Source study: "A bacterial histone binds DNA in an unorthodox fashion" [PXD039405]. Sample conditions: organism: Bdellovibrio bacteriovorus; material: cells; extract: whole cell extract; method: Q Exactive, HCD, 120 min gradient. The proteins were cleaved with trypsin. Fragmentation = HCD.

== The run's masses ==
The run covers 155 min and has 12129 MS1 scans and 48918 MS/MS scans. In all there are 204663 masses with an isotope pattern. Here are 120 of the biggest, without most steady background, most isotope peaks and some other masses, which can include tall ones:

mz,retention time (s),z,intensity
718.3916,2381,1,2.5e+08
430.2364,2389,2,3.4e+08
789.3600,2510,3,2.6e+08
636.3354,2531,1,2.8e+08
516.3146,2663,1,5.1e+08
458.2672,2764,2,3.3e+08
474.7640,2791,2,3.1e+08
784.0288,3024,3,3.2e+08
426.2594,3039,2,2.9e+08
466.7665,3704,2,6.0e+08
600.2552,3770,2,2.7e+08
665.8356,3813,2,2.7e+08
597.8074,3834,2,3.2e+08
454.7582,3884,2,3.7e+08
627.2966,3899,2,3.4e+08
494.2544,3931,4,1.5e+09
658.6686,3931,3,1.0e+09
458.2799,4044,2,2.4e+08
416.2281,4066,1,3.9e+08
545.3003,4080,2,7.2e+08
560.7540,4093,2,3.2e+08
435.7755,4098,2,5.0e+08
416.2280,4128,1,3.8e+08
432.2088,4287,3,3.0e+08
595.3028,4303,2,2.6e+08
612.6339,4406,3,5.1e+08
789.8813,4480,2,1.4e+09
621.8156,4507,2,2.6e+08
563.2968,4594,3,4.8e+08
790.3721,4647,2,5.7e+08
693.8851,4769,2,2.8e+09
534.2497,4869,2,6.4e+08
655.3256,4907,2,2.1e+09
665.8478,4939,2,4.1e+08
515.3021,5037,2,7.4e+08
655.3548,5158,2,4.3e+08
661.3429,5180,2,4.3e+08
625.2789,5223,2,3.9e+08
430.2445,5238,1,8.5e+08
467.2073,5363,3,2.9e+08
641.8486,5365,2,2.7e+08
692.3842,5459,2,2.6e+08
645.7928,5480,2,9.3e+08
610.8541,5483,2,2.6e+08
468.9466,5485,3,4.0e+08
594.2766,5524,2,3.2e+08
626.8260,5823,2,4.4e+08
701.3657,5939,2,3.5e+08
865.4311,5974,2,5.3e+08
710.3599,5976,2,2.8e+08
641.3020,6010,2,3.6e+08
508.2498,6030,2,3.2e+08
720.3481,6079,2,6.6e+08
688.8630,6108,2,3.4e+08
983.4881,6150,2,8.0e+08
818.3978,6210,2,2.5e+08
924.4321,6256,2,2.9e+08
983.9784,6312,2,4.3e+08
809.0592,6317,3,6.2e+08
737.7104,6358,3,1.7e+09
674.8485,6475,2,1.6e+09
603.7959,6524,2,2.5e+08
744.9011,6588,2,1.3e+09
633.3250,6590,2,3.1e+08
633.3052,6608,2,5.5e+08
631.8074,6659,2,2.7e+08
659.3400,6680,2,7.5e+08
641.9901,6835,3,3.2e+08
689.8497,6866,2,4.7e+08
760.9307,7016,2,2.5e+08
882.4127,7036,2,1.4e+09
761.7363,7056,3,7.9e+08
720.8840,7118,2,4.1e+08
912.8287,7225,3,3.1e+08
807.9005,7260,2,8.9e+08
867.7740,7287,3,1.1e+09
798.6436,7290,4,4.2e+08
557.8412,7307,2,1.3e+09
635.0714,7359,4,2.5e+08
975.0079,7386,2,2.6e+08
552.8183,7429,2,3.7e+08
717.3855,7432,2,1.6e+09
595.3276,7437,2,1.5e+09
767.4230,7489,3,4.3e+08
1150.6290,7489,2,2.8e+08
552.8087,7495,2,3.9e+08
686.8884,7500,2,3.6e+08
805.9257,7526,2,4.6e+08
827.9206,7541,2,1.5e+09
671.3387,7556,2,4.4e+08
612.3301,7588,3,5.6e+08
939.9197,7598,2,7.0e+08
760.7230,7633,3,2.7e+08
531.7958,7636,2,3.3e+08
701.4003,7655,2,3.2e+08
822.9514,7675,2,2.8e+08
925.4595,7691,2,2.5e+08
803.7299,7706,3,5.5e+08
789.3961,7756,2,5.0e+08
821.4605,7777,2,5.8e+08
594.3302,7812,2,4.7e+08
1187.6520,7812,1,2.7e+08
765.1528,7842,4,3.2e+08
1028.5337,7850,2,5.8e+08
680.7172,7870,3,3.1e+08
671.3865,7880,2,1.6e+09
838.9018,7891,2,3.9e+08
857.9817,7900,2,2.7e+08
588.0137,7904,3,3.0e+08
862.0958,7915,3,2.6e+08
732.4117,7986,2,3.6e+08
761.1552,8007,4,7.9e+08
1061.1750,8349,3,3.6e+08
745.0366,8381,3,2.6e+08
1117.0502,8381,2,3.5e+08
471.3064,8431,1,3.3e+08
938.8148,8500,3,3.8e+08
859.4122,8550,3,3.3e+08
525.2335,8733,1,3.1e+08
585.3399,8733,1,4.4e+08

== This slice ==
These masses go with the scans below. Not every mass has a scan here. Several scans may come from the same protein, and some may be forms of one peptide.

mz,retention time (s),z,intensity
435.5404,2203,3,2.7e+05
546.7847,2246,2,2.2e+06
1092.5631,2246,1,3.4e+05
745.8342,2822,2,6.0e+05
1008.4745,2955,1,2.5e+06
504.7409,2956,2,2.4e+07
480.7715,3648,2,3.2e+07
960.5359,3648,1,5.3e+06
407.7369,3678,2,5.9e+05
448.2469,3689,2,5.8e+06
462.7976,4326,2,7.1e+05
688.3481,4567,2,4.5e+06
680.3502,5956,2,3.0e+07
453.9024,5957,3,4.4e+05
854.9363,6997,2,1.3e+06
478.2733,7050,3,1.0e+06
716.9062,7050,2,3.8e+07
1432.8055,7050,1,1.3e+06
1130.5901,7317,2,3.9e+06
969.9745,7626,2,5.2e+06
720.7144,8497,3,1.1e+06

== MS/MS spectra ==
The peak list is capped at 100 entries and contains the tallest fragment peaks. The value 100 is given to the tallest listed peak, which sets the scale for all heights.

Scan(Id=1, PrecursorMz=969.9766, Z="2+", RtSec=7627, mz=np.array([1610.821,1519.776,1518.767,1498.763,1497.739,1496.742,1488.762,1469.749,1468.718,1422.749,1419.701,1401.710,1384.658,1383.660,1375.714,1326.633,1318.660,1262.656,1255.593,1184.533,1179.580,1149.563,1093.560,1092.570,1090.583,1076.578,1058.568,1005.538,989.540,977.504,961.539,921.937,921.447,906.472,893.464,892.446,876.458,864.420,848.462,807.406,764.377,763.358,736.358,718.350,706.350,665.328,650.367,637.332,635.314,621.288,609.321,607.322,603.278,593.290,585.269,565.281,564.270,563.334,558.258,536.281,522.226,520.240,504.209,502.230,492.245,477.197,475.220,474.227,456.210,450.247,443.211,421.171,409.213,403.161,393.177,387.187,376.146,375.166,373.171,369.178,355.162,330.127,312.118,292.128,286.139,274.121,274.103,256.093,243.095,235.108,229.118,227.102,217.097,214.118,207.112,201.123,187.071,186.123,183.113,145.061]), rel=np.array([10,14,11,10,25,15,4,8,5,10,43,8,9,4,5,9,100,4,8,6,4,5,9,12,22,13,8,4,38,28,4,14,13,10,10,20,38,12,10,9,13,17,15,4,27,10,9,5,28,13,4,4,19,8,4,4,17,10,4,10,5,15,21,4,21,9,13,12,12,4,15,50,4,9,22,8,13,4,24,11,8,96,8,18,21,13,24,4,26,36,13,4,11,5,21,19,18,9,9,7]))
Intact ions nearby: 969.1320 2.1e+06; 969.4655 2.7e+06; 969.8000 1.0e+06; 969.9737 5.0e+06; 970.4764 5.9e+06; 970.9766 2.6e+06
Shortlist: no reliable match

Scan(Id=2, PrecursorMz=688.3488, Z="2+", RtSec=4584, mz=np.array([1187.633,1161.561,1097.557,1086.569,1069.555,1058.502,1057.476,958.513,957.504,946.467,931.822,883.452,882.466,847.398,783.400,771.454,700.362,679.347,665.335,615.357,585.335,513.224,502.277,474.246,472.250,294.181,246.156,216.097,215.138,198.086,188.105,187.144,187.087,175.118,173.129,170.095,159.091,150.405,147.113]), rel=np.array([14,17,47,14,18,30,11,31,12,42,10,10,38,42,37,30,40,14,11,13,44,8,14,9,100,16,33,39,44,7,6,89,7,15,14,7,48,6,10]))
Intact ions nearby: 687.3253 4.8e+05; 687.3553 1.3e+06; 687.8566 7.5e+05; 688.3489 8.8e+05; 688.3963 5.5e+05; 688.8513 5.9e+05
Shortlist: {"TLSQVM[Oxidation]DIPEAR": 0.99}
Source protein: NADH dehydrogenase I chain E (nuoE, Q6MIR6)
Explained peaks: 175.118 -> y1, 187.144 -> a2, 188.105 -> int. SQ-CO, 198.086 -> int. SQ-H2O, 215.138 -> b2, 216.097 -> int. SQ, 246.156 -> y2, 472.250 -> y4, 585.335 -> y5, 679.347 -> precursor-H2O^2+, 700.362 -> y6, 783.400 -> y7-CH4SO, 847.398 -> y7, 882.466 -> y8-CH4SO, 946.467 -> y8, 1097.557 -> y10-CH4SO, 1161.561 -> y10

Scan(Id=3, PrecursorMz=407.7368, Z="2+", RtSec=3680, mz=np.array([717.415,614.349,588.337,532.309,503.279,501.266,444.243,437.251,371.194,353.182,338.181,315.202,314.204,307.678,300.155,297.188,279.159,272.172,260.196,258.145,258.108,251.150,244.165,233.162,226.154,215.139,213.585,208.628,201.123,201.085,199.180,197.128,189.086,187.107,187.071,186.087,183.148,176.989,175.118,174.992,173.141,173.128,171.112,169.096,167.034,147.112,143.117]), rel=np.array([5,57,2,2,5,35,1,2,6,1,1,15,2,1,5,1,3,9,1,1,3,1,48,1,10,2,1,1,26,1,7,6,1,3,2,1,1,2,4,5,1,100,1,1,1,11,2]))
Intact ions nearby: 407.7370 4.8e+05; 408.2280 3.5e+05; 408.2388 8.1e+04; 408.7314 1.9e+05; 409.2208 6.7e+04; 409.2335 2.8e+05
Shortlist: {"SLLGEAPK": 0.99}
Source protein: Glutamate-ammonia-ligase adenylyltransferase (glnE, Q6MRB3)
Explained peaks: 143.117 -> int. LG-CO, 147.112 -> y1, 169.096 -> int. AP, 171.112 -> int. LG, 173.128 -> a2, 187.071 -> int. GE, 201.085 -> int. EA, 201.123 -> b2, 226.154 -> y2-H2O, 244.165 -> y2, 258.108 -> int. GEA, 300.155 -> int. LGE, 307.678 -> y6^2+, 314.204 -> b3, 315.202 -> y3, 371.194 -> int. LGEA, 444.243 -> y4, 501.266 -> y5, 614.349 -> y6

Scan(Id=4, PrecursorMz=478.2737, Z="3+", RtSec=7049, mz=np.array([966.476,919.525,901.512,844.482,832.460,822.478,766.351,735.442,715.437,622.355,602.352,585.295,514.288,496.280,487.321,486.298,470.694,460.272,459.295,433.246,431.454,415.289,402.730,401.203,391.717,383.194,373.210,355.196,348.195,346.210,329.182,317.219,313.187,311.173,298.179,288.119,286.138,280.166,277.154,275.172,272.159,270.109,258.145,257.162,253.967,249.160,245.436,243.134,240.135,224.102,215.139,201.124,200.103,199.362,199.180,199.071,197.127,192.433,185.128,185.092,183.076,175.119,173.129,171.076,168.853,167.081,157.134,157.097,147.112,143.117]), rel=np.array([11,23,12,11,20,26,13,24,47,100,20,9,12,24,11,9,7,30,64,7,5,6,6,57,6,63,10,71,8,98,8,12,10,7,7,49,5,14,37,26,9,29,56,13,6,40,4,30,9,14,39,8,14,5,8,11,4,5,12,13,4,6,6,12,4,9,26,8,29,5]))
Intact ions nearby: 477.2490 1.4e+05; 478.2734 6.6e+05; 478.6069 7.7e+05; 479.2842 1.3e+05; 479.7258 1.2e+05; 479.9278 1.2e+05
Shortlist: {"ESAIIPSLYIAQK": 0.99}
Source protein: NADH dehydrogenase I chain E (nuoE, Q6MIR6)
Explained peaks: 147.112 -> y1, 157.097 -> int. PS-CO, 157.134 -> int. AI-CO, 167.081 -> int. PS-H2O, 173.129 -> int. SL-CO, 185.092 -> int. PS, 185.128 -> int. AI, 199.071 -> b2-H2O, 200.103 -> int. AQ, 201.124 -> int. SL, 249.160 -> int. LY-CO, 257.162 -> y2-H2O, 258.145 -> y2-NH3, 270.109 -> b3-H2O, 272.159 -> int. SAI, 275.172 -> y2, 277.154 -> int. LY, 280.166 -> int. IPS-H2O, 288.119 -> b3, 298.179 -> int. IPS, 313.187 -> int. IAQ, 329.182 -> y3-NH3, 346.210 -> y3, 348.195 -> int. YIA, 373.210 -> a4, 383.194 -> b4-H2O, 401.203 -> b4, 402.730 -> y7-H2O^2+, 459.295 -> y4, 460.272 -> y8^2+, 496.280 -> b5-H2O, 514.288 -> b5, 622.355 -> y5, 735.442 -> y6, 822.478 -> y7, 901.512 -> y8-H2O, 919.525 -> y8

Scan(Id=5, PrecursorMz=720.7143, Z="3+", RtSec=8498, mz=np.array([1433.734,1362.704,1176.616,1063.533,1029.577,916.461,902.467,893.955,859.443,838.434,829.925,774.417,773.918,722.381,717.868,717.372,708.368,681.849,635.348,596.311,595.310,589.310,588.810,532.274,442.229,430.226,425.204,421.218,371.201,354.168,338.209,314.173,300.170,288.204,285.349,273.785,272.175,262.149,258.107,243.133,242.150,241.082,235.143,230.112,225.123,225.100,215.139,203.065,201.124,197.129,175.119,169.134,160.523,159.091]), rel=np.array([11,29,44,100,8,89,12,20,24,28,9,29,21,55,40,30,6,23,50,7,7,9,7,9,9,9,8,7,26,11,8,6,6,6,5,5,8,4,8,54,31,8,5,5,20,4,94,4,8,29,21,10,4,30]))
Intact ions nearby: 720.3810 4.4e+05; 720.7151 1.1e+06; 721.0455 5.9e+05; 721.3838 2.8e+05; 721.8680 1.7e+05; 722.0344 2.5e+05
Shortlist: {"ELLQELAWLFGHSPYLSR picked at isotope +1": 0.90}
Source protein: Glutamate-ammonia-ligase adenylyltransferase (glnE, Q6MRB3)
Explained peaks: 159.091 -> W immonium, 175.119 -> y1, 201.124 -> int. LS, 215.139 -> a2, 225.100 -> int. HS, 225.123 -> b2-H2O, 230.112 -> int. QE-CO, 242.150 -> int. LQ, 243.133 -> b2, 258.107 -> int. QE, 262.149 -> y2, 272.175 -> int. WL-CO, 300.170 -> int. WL, 314.173 -> int. ELA, 338.209 -> b3-H2O, 421.218 -> y7-H2O^2+, 430.226 -> y7^2+, 442.229 -> int. QELA, 532.274 -> y9^2+, 588.810 -> y10^2+, 589.310 -> y10^2+ 13C, 595.310 -> b5-H2O, 596.311 -> b5-H2O 13C, 635.348 -> y5, 681.849 -> y11^2+, 708.368 -> y12-H2O^2+, 717.372 -> y12^2+, 717.868 -> y12^2+ 13C, 722.381 -> y6, 773.918 -> y13^2+, 774.417 -> y13^2+ 13C, 829.925 -> y14-NH3^2+, 838.434 -> y14^2+, 859.443 -> y7, 893.955 -> y15-NH3^2+, 902.467 -> y15^2+, 916.461 -> y8, 1063.533 -> y9, 1176.616 -> y10, 1362.704 -> y11, 1433.734 -> y12

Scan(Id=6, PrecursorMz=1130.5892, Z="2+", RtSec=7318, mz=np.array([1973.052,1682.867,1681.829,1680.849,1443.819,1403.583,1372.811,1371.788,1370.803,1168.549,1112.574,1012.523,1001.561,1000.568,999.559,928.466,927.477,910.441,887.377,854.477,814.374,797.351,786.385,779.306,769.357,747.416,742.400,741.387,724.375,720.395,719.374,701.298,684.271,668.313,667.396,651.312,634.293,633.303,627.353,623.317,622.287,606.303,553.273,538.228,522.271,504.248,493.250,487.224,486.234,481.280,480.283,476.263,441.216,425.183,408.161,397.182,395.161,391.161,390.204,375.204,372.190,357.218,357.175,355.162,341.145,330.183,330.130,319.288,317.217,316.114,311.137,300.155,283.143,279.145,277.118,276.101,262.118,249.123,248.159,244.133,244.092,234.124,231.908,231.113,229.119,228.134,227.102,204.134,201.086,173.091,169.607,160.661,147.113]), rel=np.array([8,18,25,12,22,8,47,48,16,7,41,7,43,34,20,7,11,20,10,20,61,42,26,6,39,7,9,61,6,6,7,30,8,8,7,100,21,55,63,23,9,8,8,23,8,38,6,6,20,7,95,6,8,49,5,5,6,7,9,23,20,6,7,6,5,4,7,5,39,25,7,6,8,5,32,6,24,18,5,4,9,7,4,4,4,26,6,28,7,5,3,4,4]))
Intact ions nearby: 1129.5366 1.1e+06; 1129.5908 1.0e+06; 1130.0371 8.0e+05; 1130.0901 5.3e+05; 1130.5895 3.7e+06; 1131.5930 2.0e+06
Shortlist: none found

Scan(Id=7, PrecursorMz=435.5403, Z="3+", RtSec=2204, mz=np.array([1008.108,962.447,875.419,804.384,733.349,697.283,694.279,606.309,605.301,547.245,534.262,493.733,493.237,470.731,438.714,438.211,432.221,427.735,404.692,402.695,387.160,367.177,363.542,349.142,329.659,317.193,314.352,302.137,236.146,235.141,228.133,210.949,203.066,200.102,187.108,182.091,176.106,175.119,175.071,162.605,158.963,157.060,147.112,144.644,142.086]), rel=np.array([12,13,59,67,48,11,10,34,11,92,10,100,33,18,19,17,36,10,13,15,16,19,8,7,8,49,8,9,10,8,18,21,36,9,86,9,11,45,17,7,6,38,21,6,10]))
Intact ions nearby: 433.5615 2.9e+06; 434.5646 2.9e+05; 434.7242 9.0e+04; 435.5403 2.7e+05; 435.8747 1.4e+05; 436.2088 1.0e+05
Shortlist: {"SDVQAAK[Carboxymethyl]DDAAR": 0.75}
Source protein: Major outer membrane lipoprotein Lpp (lpp, P69778, Escherichia coli), if the peptide is right
Explained peaks: 175.071 -> a2, 175.119 -> y1, 200.102 -> int. QA, 203.066 -> b2, 228.133 -> int. VQ, 302.137 -> b3, 317.193 -> y3, 367.177 -> y6^2+, 402.695 -> y7^2+, 432.221 -> y4, 438.211 -> y8^2+, 438.714 -> y8^2+ 13C, 493.237 -> y9-H2O^2+, 493.733 -> y9-NH3^2+, 547.245 -> y5, 733.349 -> y6, 804.384 -> y7, 875.419 -> y8

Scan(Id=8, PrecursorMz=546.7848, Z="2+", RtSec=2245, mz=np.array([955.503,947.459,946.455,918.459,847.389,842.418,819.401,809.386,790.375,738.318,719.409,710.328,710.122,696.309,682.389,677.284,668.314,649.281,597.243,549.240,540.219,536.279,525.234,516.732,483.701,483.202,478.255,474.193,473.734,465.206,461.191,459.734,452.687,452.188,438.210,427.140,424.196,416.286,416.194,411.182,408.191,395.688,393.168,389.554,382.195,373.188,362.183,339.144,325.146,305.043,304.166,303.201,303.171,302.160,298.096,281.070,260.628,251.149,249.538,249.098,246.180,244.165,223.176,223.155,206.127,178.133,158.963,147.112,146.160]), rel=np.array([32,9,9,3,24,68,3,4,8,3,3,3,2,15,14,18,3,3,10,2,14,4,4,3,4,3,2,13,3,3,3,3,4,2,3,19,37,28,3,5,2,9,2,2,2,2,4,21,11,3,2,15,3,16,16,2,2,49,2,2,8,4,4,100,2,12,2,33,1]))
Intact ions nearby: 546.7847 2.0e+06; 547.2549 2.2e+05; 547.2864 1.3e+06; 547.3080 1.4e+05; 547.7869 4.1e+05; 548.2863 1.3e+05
Shortlist: {"HIC[Carbamidomethyl]HELGVK": 0.99}
Source protein: NADH dehydrogenase I chain E (nuoE, Q6MIR6)
Explained peaks: 147.112 -> y1, 223.155 -> a2, 246.180 -> y2, 251.149 -> b2, 298.096 -> int. C[Carbamidomethyl]H, 303.201 -> y3, 339.144 -> b5^2+, 393.168 -> b3-H2O, 395.688 -> b6^2+, 411.182 -> b3, 416.286 -> y4, 424.196 -> b7^2+, 427.140 -> int. C[Carbamidomethyl]HE, 473.734 -> b8^2+, 478.255 -> y8^2+, 677.284 -> b5, 682.389 -> y6, 790.375 -> b6, 842.418 -> y7, 847.389 -> b7, 918.459 -> a8, 946.455 -> b8, 947.459 -> b8 13C, 955.503 -> y8

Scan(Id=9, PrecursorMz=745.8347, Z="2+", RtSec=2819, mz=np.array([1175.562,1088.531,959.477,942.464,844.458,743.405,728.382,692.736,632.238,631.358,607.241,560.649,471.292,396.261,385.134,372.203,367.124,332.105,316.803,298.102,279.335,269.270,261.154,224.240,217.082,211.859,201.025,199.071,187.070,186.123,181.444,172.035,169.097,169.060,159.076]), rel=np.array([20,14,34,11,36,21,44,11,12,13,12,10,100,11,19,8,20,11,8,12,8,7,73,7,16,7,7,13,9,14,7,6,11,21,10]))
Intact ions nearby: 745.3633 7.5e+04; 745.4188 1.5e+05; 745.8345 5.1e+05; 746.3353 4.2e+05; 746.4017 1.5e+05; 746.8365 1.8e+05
Shortlist: not identified

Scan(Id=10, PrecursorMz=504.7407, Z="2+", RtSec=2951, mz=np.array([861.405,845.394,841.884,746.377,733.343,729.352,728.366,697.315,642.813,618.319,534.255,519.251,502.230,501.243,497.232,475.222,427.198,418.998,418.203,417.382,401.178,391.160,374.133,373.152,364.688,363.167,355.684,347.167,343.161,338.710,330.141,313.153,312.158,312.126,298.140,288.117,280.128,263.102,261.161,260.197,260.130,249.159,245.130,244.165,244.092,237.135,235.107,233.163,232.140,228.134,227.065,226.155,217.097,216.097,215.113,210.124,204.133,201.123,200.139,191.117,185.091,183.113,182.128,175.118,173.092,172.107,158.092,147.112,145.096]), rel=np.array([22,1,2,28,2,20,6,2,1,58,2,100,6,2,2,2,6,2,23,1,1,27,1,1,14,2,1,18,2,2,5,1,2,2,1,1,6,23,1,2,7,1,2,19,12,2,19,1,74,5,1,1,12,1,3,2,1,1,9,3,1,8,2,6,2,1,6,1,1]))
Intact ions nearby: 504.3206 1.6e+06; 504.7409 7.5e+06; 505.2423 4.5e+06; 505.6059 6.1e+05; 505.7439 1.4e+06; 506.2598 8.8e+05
Shortlist: {"FDQVTADGR": 0.99}
Source protein: NADH dehydrogenase I chain E (nuoE, Q6MIR6)
Explained peaks: 145.096 -> int. TA-CO, 158.092 -> y1-NH3, 173.092 -> int. TA, 175.118 -> y1, 183.113 -> int. VT-H2O, 200.139 -> int. QV-CO, 201.123 -> int. VT, 215.113 -> y2-NH3, 216.097 -> int. DQ-CO, 228.134 -> int. QV, 232.140 -> y2, 235.107 -> a2, 244.092 -> int. DQ, 260.130 -> y5^2+, 263.102 -> b2, 288.117 -> int. TAD, 330.141 -> y3-NH3, 343.161 -> int. DQV, 347.167 -> y3, 363.167 -> a3, 364.688 -> y7-H2O^2+, 373.152 -> b3-H2O, 374.133 -> b3-NH3, 391.160 -> b3, 401.178 -> y4-NH3, 418.203 -> y4, 501.243 -> y5-H2O, 502.230 -> y5-NH3, 519.251 -> y5, 618.319 -> y6, 728.366 -> y7-H2O, 729.352 -> y7-NH3, 746.377 -> y7, 861.405 -> y8

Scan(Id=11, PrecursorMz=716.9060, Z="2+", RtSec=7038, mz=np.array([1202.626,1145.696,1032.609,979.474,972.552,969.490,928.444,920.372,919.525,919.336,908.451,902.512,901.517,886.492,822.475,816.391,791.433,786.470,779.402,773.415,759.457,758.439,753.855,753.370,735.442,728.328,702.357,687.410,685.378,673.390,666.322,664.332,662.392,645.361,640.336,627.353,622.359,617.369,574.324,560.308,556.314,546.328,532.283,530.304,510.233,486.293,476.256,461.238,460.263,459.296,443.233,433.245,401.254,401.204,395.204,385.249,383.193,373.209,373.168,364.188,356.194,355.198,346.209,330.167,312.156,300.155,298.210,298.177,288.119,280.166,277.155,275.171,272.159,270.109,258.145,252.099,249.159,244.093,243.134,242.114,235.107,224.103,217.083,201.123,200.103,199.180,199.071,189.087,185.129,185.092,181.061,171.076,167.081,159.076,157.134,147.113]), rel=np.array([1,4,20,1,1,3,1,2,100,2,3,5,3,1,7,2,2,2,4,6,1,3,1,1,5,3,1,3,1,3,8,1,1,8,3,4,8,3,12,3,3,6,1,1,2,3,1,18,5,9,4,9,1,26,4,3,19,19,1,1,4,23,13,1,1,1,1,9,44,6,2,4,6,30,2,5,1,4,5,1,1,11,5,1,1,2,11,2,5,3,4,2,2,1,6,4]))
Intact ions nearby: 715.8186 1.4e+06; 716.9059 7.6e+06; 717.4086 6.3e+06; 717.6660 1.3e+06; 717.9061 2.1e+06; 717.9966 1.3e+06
The same neutral mass as scan 4, in a different charge state and at about the same time. The peaks in common include that scan's y2, y3, y4, y5, y6, y7, y8 and y8^2+.
Shortlist: {"ESAIIPSLYIAQK": 0.99}
Source protein: NADH dehydrogenase I chain E (nuoE, Q6MIR6)
Explained peaks: 147.113 -> y1, 157.134 -> int. AI-CO, 159.076 -> int. SA, 167.081 -> int. PS-H2O, 185.092 -> int. PS, 185.129 -> int. AI, 189.087 -> a2, 199.071 -> b2-H2O, 200.103 -> int. AQ, 201.123 -> int. SL, 217.083 -> b2, 249.159 -> int. LY-CO, 258.145 -> y2-NH3, 270.109 -> b3-H2O, 272.159 -> int. SAI, 275.171 -> y2, 277.155 -> int. LY, 280.166 -> int. IPS-H2O, 288.119 -> b3, 298.177 -> int. IPS, 346.209 -> y3, 364.188 -> int. SLY, 373.209 -> a4, 383.193 -> b4-H2O, 401.204 -> b4, 459.296 -> y4, 460.263 -> y8^2+, 461.238 -> int. PSLY, 574.324 -> int. PSLYI, 622.359 -> y5, 645.361 -> int. PSLYIA, 735.442 -> y6, 822.475 -> y7, 901.517 -> y8-H2O, 919.525 -> y8, 1032.609 -> y9, 1145.696 -> y10

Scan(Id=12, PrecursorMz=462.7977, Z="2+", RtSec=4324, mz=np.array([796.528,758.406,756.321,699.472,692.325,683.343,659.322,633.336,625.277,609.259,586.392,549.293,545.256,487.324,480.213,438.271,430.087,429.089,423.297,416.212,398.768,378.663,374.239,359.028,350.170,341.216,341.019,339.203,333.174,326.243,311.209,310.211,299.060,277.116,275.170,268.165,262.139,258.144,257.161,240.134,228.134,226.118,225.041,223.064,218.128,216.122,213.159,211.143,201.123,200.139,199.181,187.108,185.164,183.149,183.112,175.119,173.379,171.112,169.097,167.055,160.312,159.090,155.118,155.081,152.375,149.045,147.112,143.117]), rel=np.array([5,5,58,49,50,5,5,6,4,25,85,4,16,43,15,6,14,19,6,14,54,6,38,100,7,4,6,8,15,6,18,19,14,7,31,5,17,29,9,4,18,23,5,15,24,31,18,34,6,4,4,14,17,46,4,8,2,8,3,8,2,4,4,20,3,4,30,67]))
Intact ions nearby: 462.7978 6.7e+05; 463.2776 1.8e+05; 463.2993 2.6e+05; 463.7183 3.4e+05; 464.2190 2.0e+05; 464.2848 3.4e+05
Shortlist: {"AGPLVIVQK": 0.99}
Source protein: Glutamate-ammonia-ligase adenylyltransferase (glnE, Q6MRB3)
Explained peaks: 147.112 -> y1, 226.118 -> b3, 257.161 -> y2-H2O, 258.144 -> y2-NH3, 268.165 -> int. GPL, 275.170 -> y2, 310.211 -> int. PLV, 311.209 -> a4, 326.243 -> int. LVI, 339.203 -> b4, 341.216 -> int. IVQ, 374.239 -> y3, 398.768 -> y7^2+, 423.297 -> int. PLVI, 438.271 -> b5, 487.324 -> y4, 586.392 -> y5, 699.472 -> y6, 796.528 -> y7

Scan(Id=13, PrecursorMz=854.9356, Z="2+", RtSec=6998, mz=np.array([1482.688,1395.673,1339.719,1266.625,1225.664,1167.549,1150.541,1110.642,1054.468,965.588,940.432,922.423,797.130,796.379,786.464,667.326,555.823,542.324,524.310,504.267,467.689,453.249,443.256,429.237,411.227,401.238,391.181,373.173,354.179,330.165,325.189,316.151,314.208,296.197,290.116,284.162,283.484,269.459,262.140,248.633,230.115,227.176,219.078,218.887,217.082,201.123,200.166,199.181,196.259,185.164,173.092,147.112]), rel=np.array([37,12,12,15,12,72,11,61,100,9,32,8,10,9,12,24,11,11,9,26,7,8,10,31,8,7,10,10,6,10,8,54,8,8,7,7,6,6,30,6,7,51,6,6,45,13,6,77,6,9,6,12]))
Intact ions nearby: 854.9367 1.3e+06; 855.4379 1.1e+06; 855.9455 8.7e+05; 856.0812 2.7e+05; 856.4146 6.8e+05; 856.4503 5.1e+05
Shortlist: {"LLSEVINGSEYLEDK": 0.99}
Source protein: Glutamate-ammonia-ligase adenylyltransferase (glnE, Q6MRB3)
Explained peaks: 147.112 -> y1, 199.181 -> a2, 201.123 -> int. LS, 217.082 -> int. SE, 227.176 -> b2, 262.140 -> y2, 296.197 -> b3-H2O, 314.208 -> b3, 316.151 -> int. SEV, 330.165 -> int. LSE, 373.173 -> y3-H2O, 391.181 -> y3, 429.237 -> int. LSEV, 443.256 -> b4, 504.267 -> y4, 524.310 -> b5-H2O, 542.324 -> b5, 667.326 -> y5, 796.379 -> y6, 922.423 -> y8-H2O, 940.432 -> y8, 1054.468 -> y9, 1150.541 -> y10-NH3, 1167.549 -> y10, 1266.625 -> y11, 1395.673 -> y12, 1482.688 -> y13

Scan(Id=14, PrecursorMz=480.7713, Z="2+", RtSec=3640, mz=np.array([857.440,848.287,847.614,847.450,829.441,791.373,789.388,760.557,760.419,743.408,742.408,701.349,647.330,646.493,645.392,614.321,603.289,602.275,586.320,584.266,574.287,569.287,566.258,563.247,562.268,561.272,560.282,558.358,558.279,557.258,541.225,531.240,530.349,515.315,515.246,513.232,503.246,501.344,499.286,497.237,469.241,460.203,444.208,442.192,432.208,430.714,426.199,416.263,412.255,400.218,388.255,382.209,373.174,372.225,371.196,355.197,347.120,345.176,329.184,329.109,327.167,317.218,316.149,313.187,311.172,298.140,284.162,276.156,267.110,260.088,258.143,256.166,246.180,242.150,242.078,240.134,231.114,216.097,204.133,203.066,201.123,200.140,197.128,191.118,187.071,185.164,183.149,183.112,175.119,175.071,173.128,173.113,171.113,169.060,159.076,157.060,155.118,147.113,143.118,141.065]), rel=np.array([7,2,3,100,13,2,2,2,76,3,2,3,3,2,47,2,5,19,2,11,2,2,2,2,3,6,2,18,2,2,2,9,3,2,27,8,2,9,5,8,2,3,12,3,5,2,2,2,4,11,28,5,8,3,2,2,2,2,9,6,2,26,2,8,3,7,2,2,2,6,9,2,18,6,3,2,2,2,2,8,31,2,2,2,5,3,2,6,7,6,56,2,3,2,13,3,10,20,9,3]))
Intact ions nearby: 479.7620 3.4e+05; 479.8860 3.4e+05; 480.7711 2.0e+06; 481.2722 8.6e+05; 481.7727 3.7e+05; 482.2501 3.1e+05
Shortlist: {"LSDSGLAAVK": 0.99}
Source protein: NADH dehydrogenase I chain E (nuoE, Q6MIR6)
Explained peaks: 143.118 -> int. GL-CO, 147.113 -> y1, 171.113 -> int. GL, 173.128 -> a2, 175.071 -> int. SD-CO, 183.112 -> b2-H2O, 201.123 -> b2, 203.066 -> int. SD, 240.134 -> int. SGL-H2O, 242.078 -> int. DSG-H2O, 242.150 -> int. GLA, 246.180 -> y2, 256.166 -> int. LAA, 258.143 -> int. SGL, 260.088 -> int. DSG, 298.140 -> b3-H2O, 313.187 -> int. GLAA, 316.149 -> b3, 317.218 -> y3, 329.184 -> int. SGLA, 347.120 -> int. SDSG, 373.174 -> int. DSGL, 388.255 -> y4, 432.208 -> a5, 442.192 -> b5-H2O, 460.203 -> b5, 501.344 -> y5, 558.358 -> y6, 645.392 -> y7, 742.408 -> y8-H2O, 760.419 -> y8, 829.441 -> y9-H2O, 847.450 -> y9

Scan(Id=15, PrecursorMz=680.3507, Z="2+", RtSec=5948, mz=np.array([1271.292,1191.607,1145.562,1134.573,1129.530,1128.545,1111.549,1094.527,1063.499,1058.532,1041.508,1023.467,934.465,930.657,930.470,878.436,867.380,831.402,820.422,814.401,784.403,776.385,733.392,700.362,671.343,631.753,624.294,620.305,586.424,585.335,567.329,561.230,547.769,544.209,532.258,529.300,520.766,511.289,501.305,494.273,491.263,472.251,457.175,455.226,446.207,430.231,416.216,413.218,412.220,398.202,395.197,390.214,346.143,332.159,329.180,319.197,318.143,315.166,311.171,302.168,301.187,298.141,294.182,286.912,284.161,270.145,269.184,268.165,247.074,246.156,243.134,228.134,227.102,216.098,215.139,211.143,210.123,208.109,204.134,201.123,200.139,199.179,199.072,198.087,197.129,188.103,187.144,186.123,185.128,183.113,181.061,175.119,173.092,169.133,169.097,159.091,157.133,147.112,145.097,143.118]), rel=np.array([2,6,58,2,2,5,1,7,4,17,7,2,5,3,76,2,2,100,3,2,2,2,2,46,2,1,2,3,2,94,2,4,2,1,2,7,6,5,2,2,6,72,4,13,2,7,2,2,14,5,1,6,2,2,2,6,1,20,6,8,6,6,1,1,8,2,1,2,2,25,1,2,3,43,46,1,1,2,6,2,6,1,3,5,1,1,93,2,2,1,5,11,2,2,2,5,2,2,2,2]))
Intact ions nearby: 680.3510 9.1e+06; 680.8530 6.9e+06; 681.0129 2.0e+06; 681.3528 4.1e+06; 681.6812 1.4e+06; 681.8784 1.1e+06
Compared with scan 2, this peptide measures about 16.00 Da lighter. Recurring here: that scan's b2, y1, y2, y4, y5 and y6. Shifted by that mass: that scan's y7 to 831.402, y8 to 930.470, y10 to 1145.562.
Shortlist: {"TLSQVMDIPEAR": 0.99}
Source protein: NADH dehydrogenase I chain E (nuoE, Q6MIR6)
Explained peaks: 175.119 -> y1, 183.113 -> int. LS-H2O, 187.144 -> a2, 188.103 -> int. SQ-CO, 197.129 -> b2-H2O, 198.087 -> int. SQ-H2O, 200.139 -> int. QV-CO, 201.123 -> int. LS, 211.143 -> int. IP, 215.139 -> b2, 216.098 -> int. SQ, 227.102 -> int. PE, 228.134 -> int. QV, 246.156 -> y2, 247.074 -> int. MD, 284.161 -> b3-H2O, 298.141 -> int. PEA, 302.168 -> b3, 311.171 -> int. LSQ-H2O, 315.166 -> int. SQV, 329.180 -> int. LSQ, 346.143 -> int. VMD, 412.220 -> b4-H2O, 430.231 -> b4, 446.207 -> int. SQVM, 455.226 -> y4-NH3, 472.251 -> y4, 501.305 -> a5, 511.289 -> b5-H2O, 520.766 -> y9-H2O^2+, 529.300 -> b5, 567.329 -> y5-H2O, 585.335 -> y5, 671.343 -> precursor-H2O^2+, 700.362 -> y6, 831.402 -> y7, 930.470 -> y8, 1041.508 -> y9-NH3, 1058.532 -> y9, 1128.545 -> y10-NH3, 1145.562 -> y10

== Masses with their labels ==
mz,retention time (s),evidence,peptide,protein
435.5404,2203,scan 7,SDVQAAK[Carboxymethyl]DDAAR (uncertain),"lpp, if the peptide is right"
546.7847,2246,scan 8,HIC[Carbamidomethyl]HELGVK,nuoE
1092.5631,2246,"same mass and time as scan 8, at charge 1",HIC[Carbamidomethyl]HELGVK,nuoE
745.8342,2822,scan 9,unknown,-
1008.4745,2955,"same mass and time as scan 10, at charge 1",FDQVTADGR,nuoE
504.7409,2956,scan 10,FDQVTADGR,nuoE
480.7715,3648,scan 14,LSDSGLAAVK,nuoE
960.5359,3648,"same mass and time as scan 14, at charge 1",LSDSGLAAVK,nuoE
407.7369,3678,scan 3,SLLGEAPK,glnE
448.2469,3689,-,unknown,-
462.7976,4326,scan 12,AGPLVIVQK,glnE
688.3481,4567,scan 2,TLSQVM[Oxidation]DIPEAR,nuoE
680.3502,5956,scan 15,TLSQVMDIPEAR,nuoE
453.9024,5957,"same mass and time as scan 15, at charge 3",TLSQVMDIPEAR,nuoE
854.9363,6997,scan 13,LLSEVINGSEYLEDK,glnE
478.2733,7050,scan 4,ESAIIPSLYIAQK,nuoE
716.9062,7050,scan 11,ESAIIPSLYIAQK,nuoE
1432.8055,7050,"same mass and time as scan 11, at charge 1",ESAIIPSLYIAQK,nuoE
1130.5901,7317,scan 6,unknown,-
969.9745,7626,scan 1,unknown,-
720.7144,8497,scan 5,ELLQELAWLFGHSPYLSR picked at isotope +1,glnE

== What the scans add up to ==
- Scans 2, 4, 8, 10, 11, 14 and 15: 5 peptides of NADH dehydrogenase I chain E (nuoE, Q6MIR6). These scans cover residues 6-15, 25-37, 50-61 and 101-118 of its 159 residues.
- Scans 3, 5, 12 and 13: 4 peptides of Glutamate-ammonia-ligase adenylyltransferase (glnE, Q6MRB3). These scans cover residues 319-326, 415-432, 468-482 and 580-588 of its 766 residues.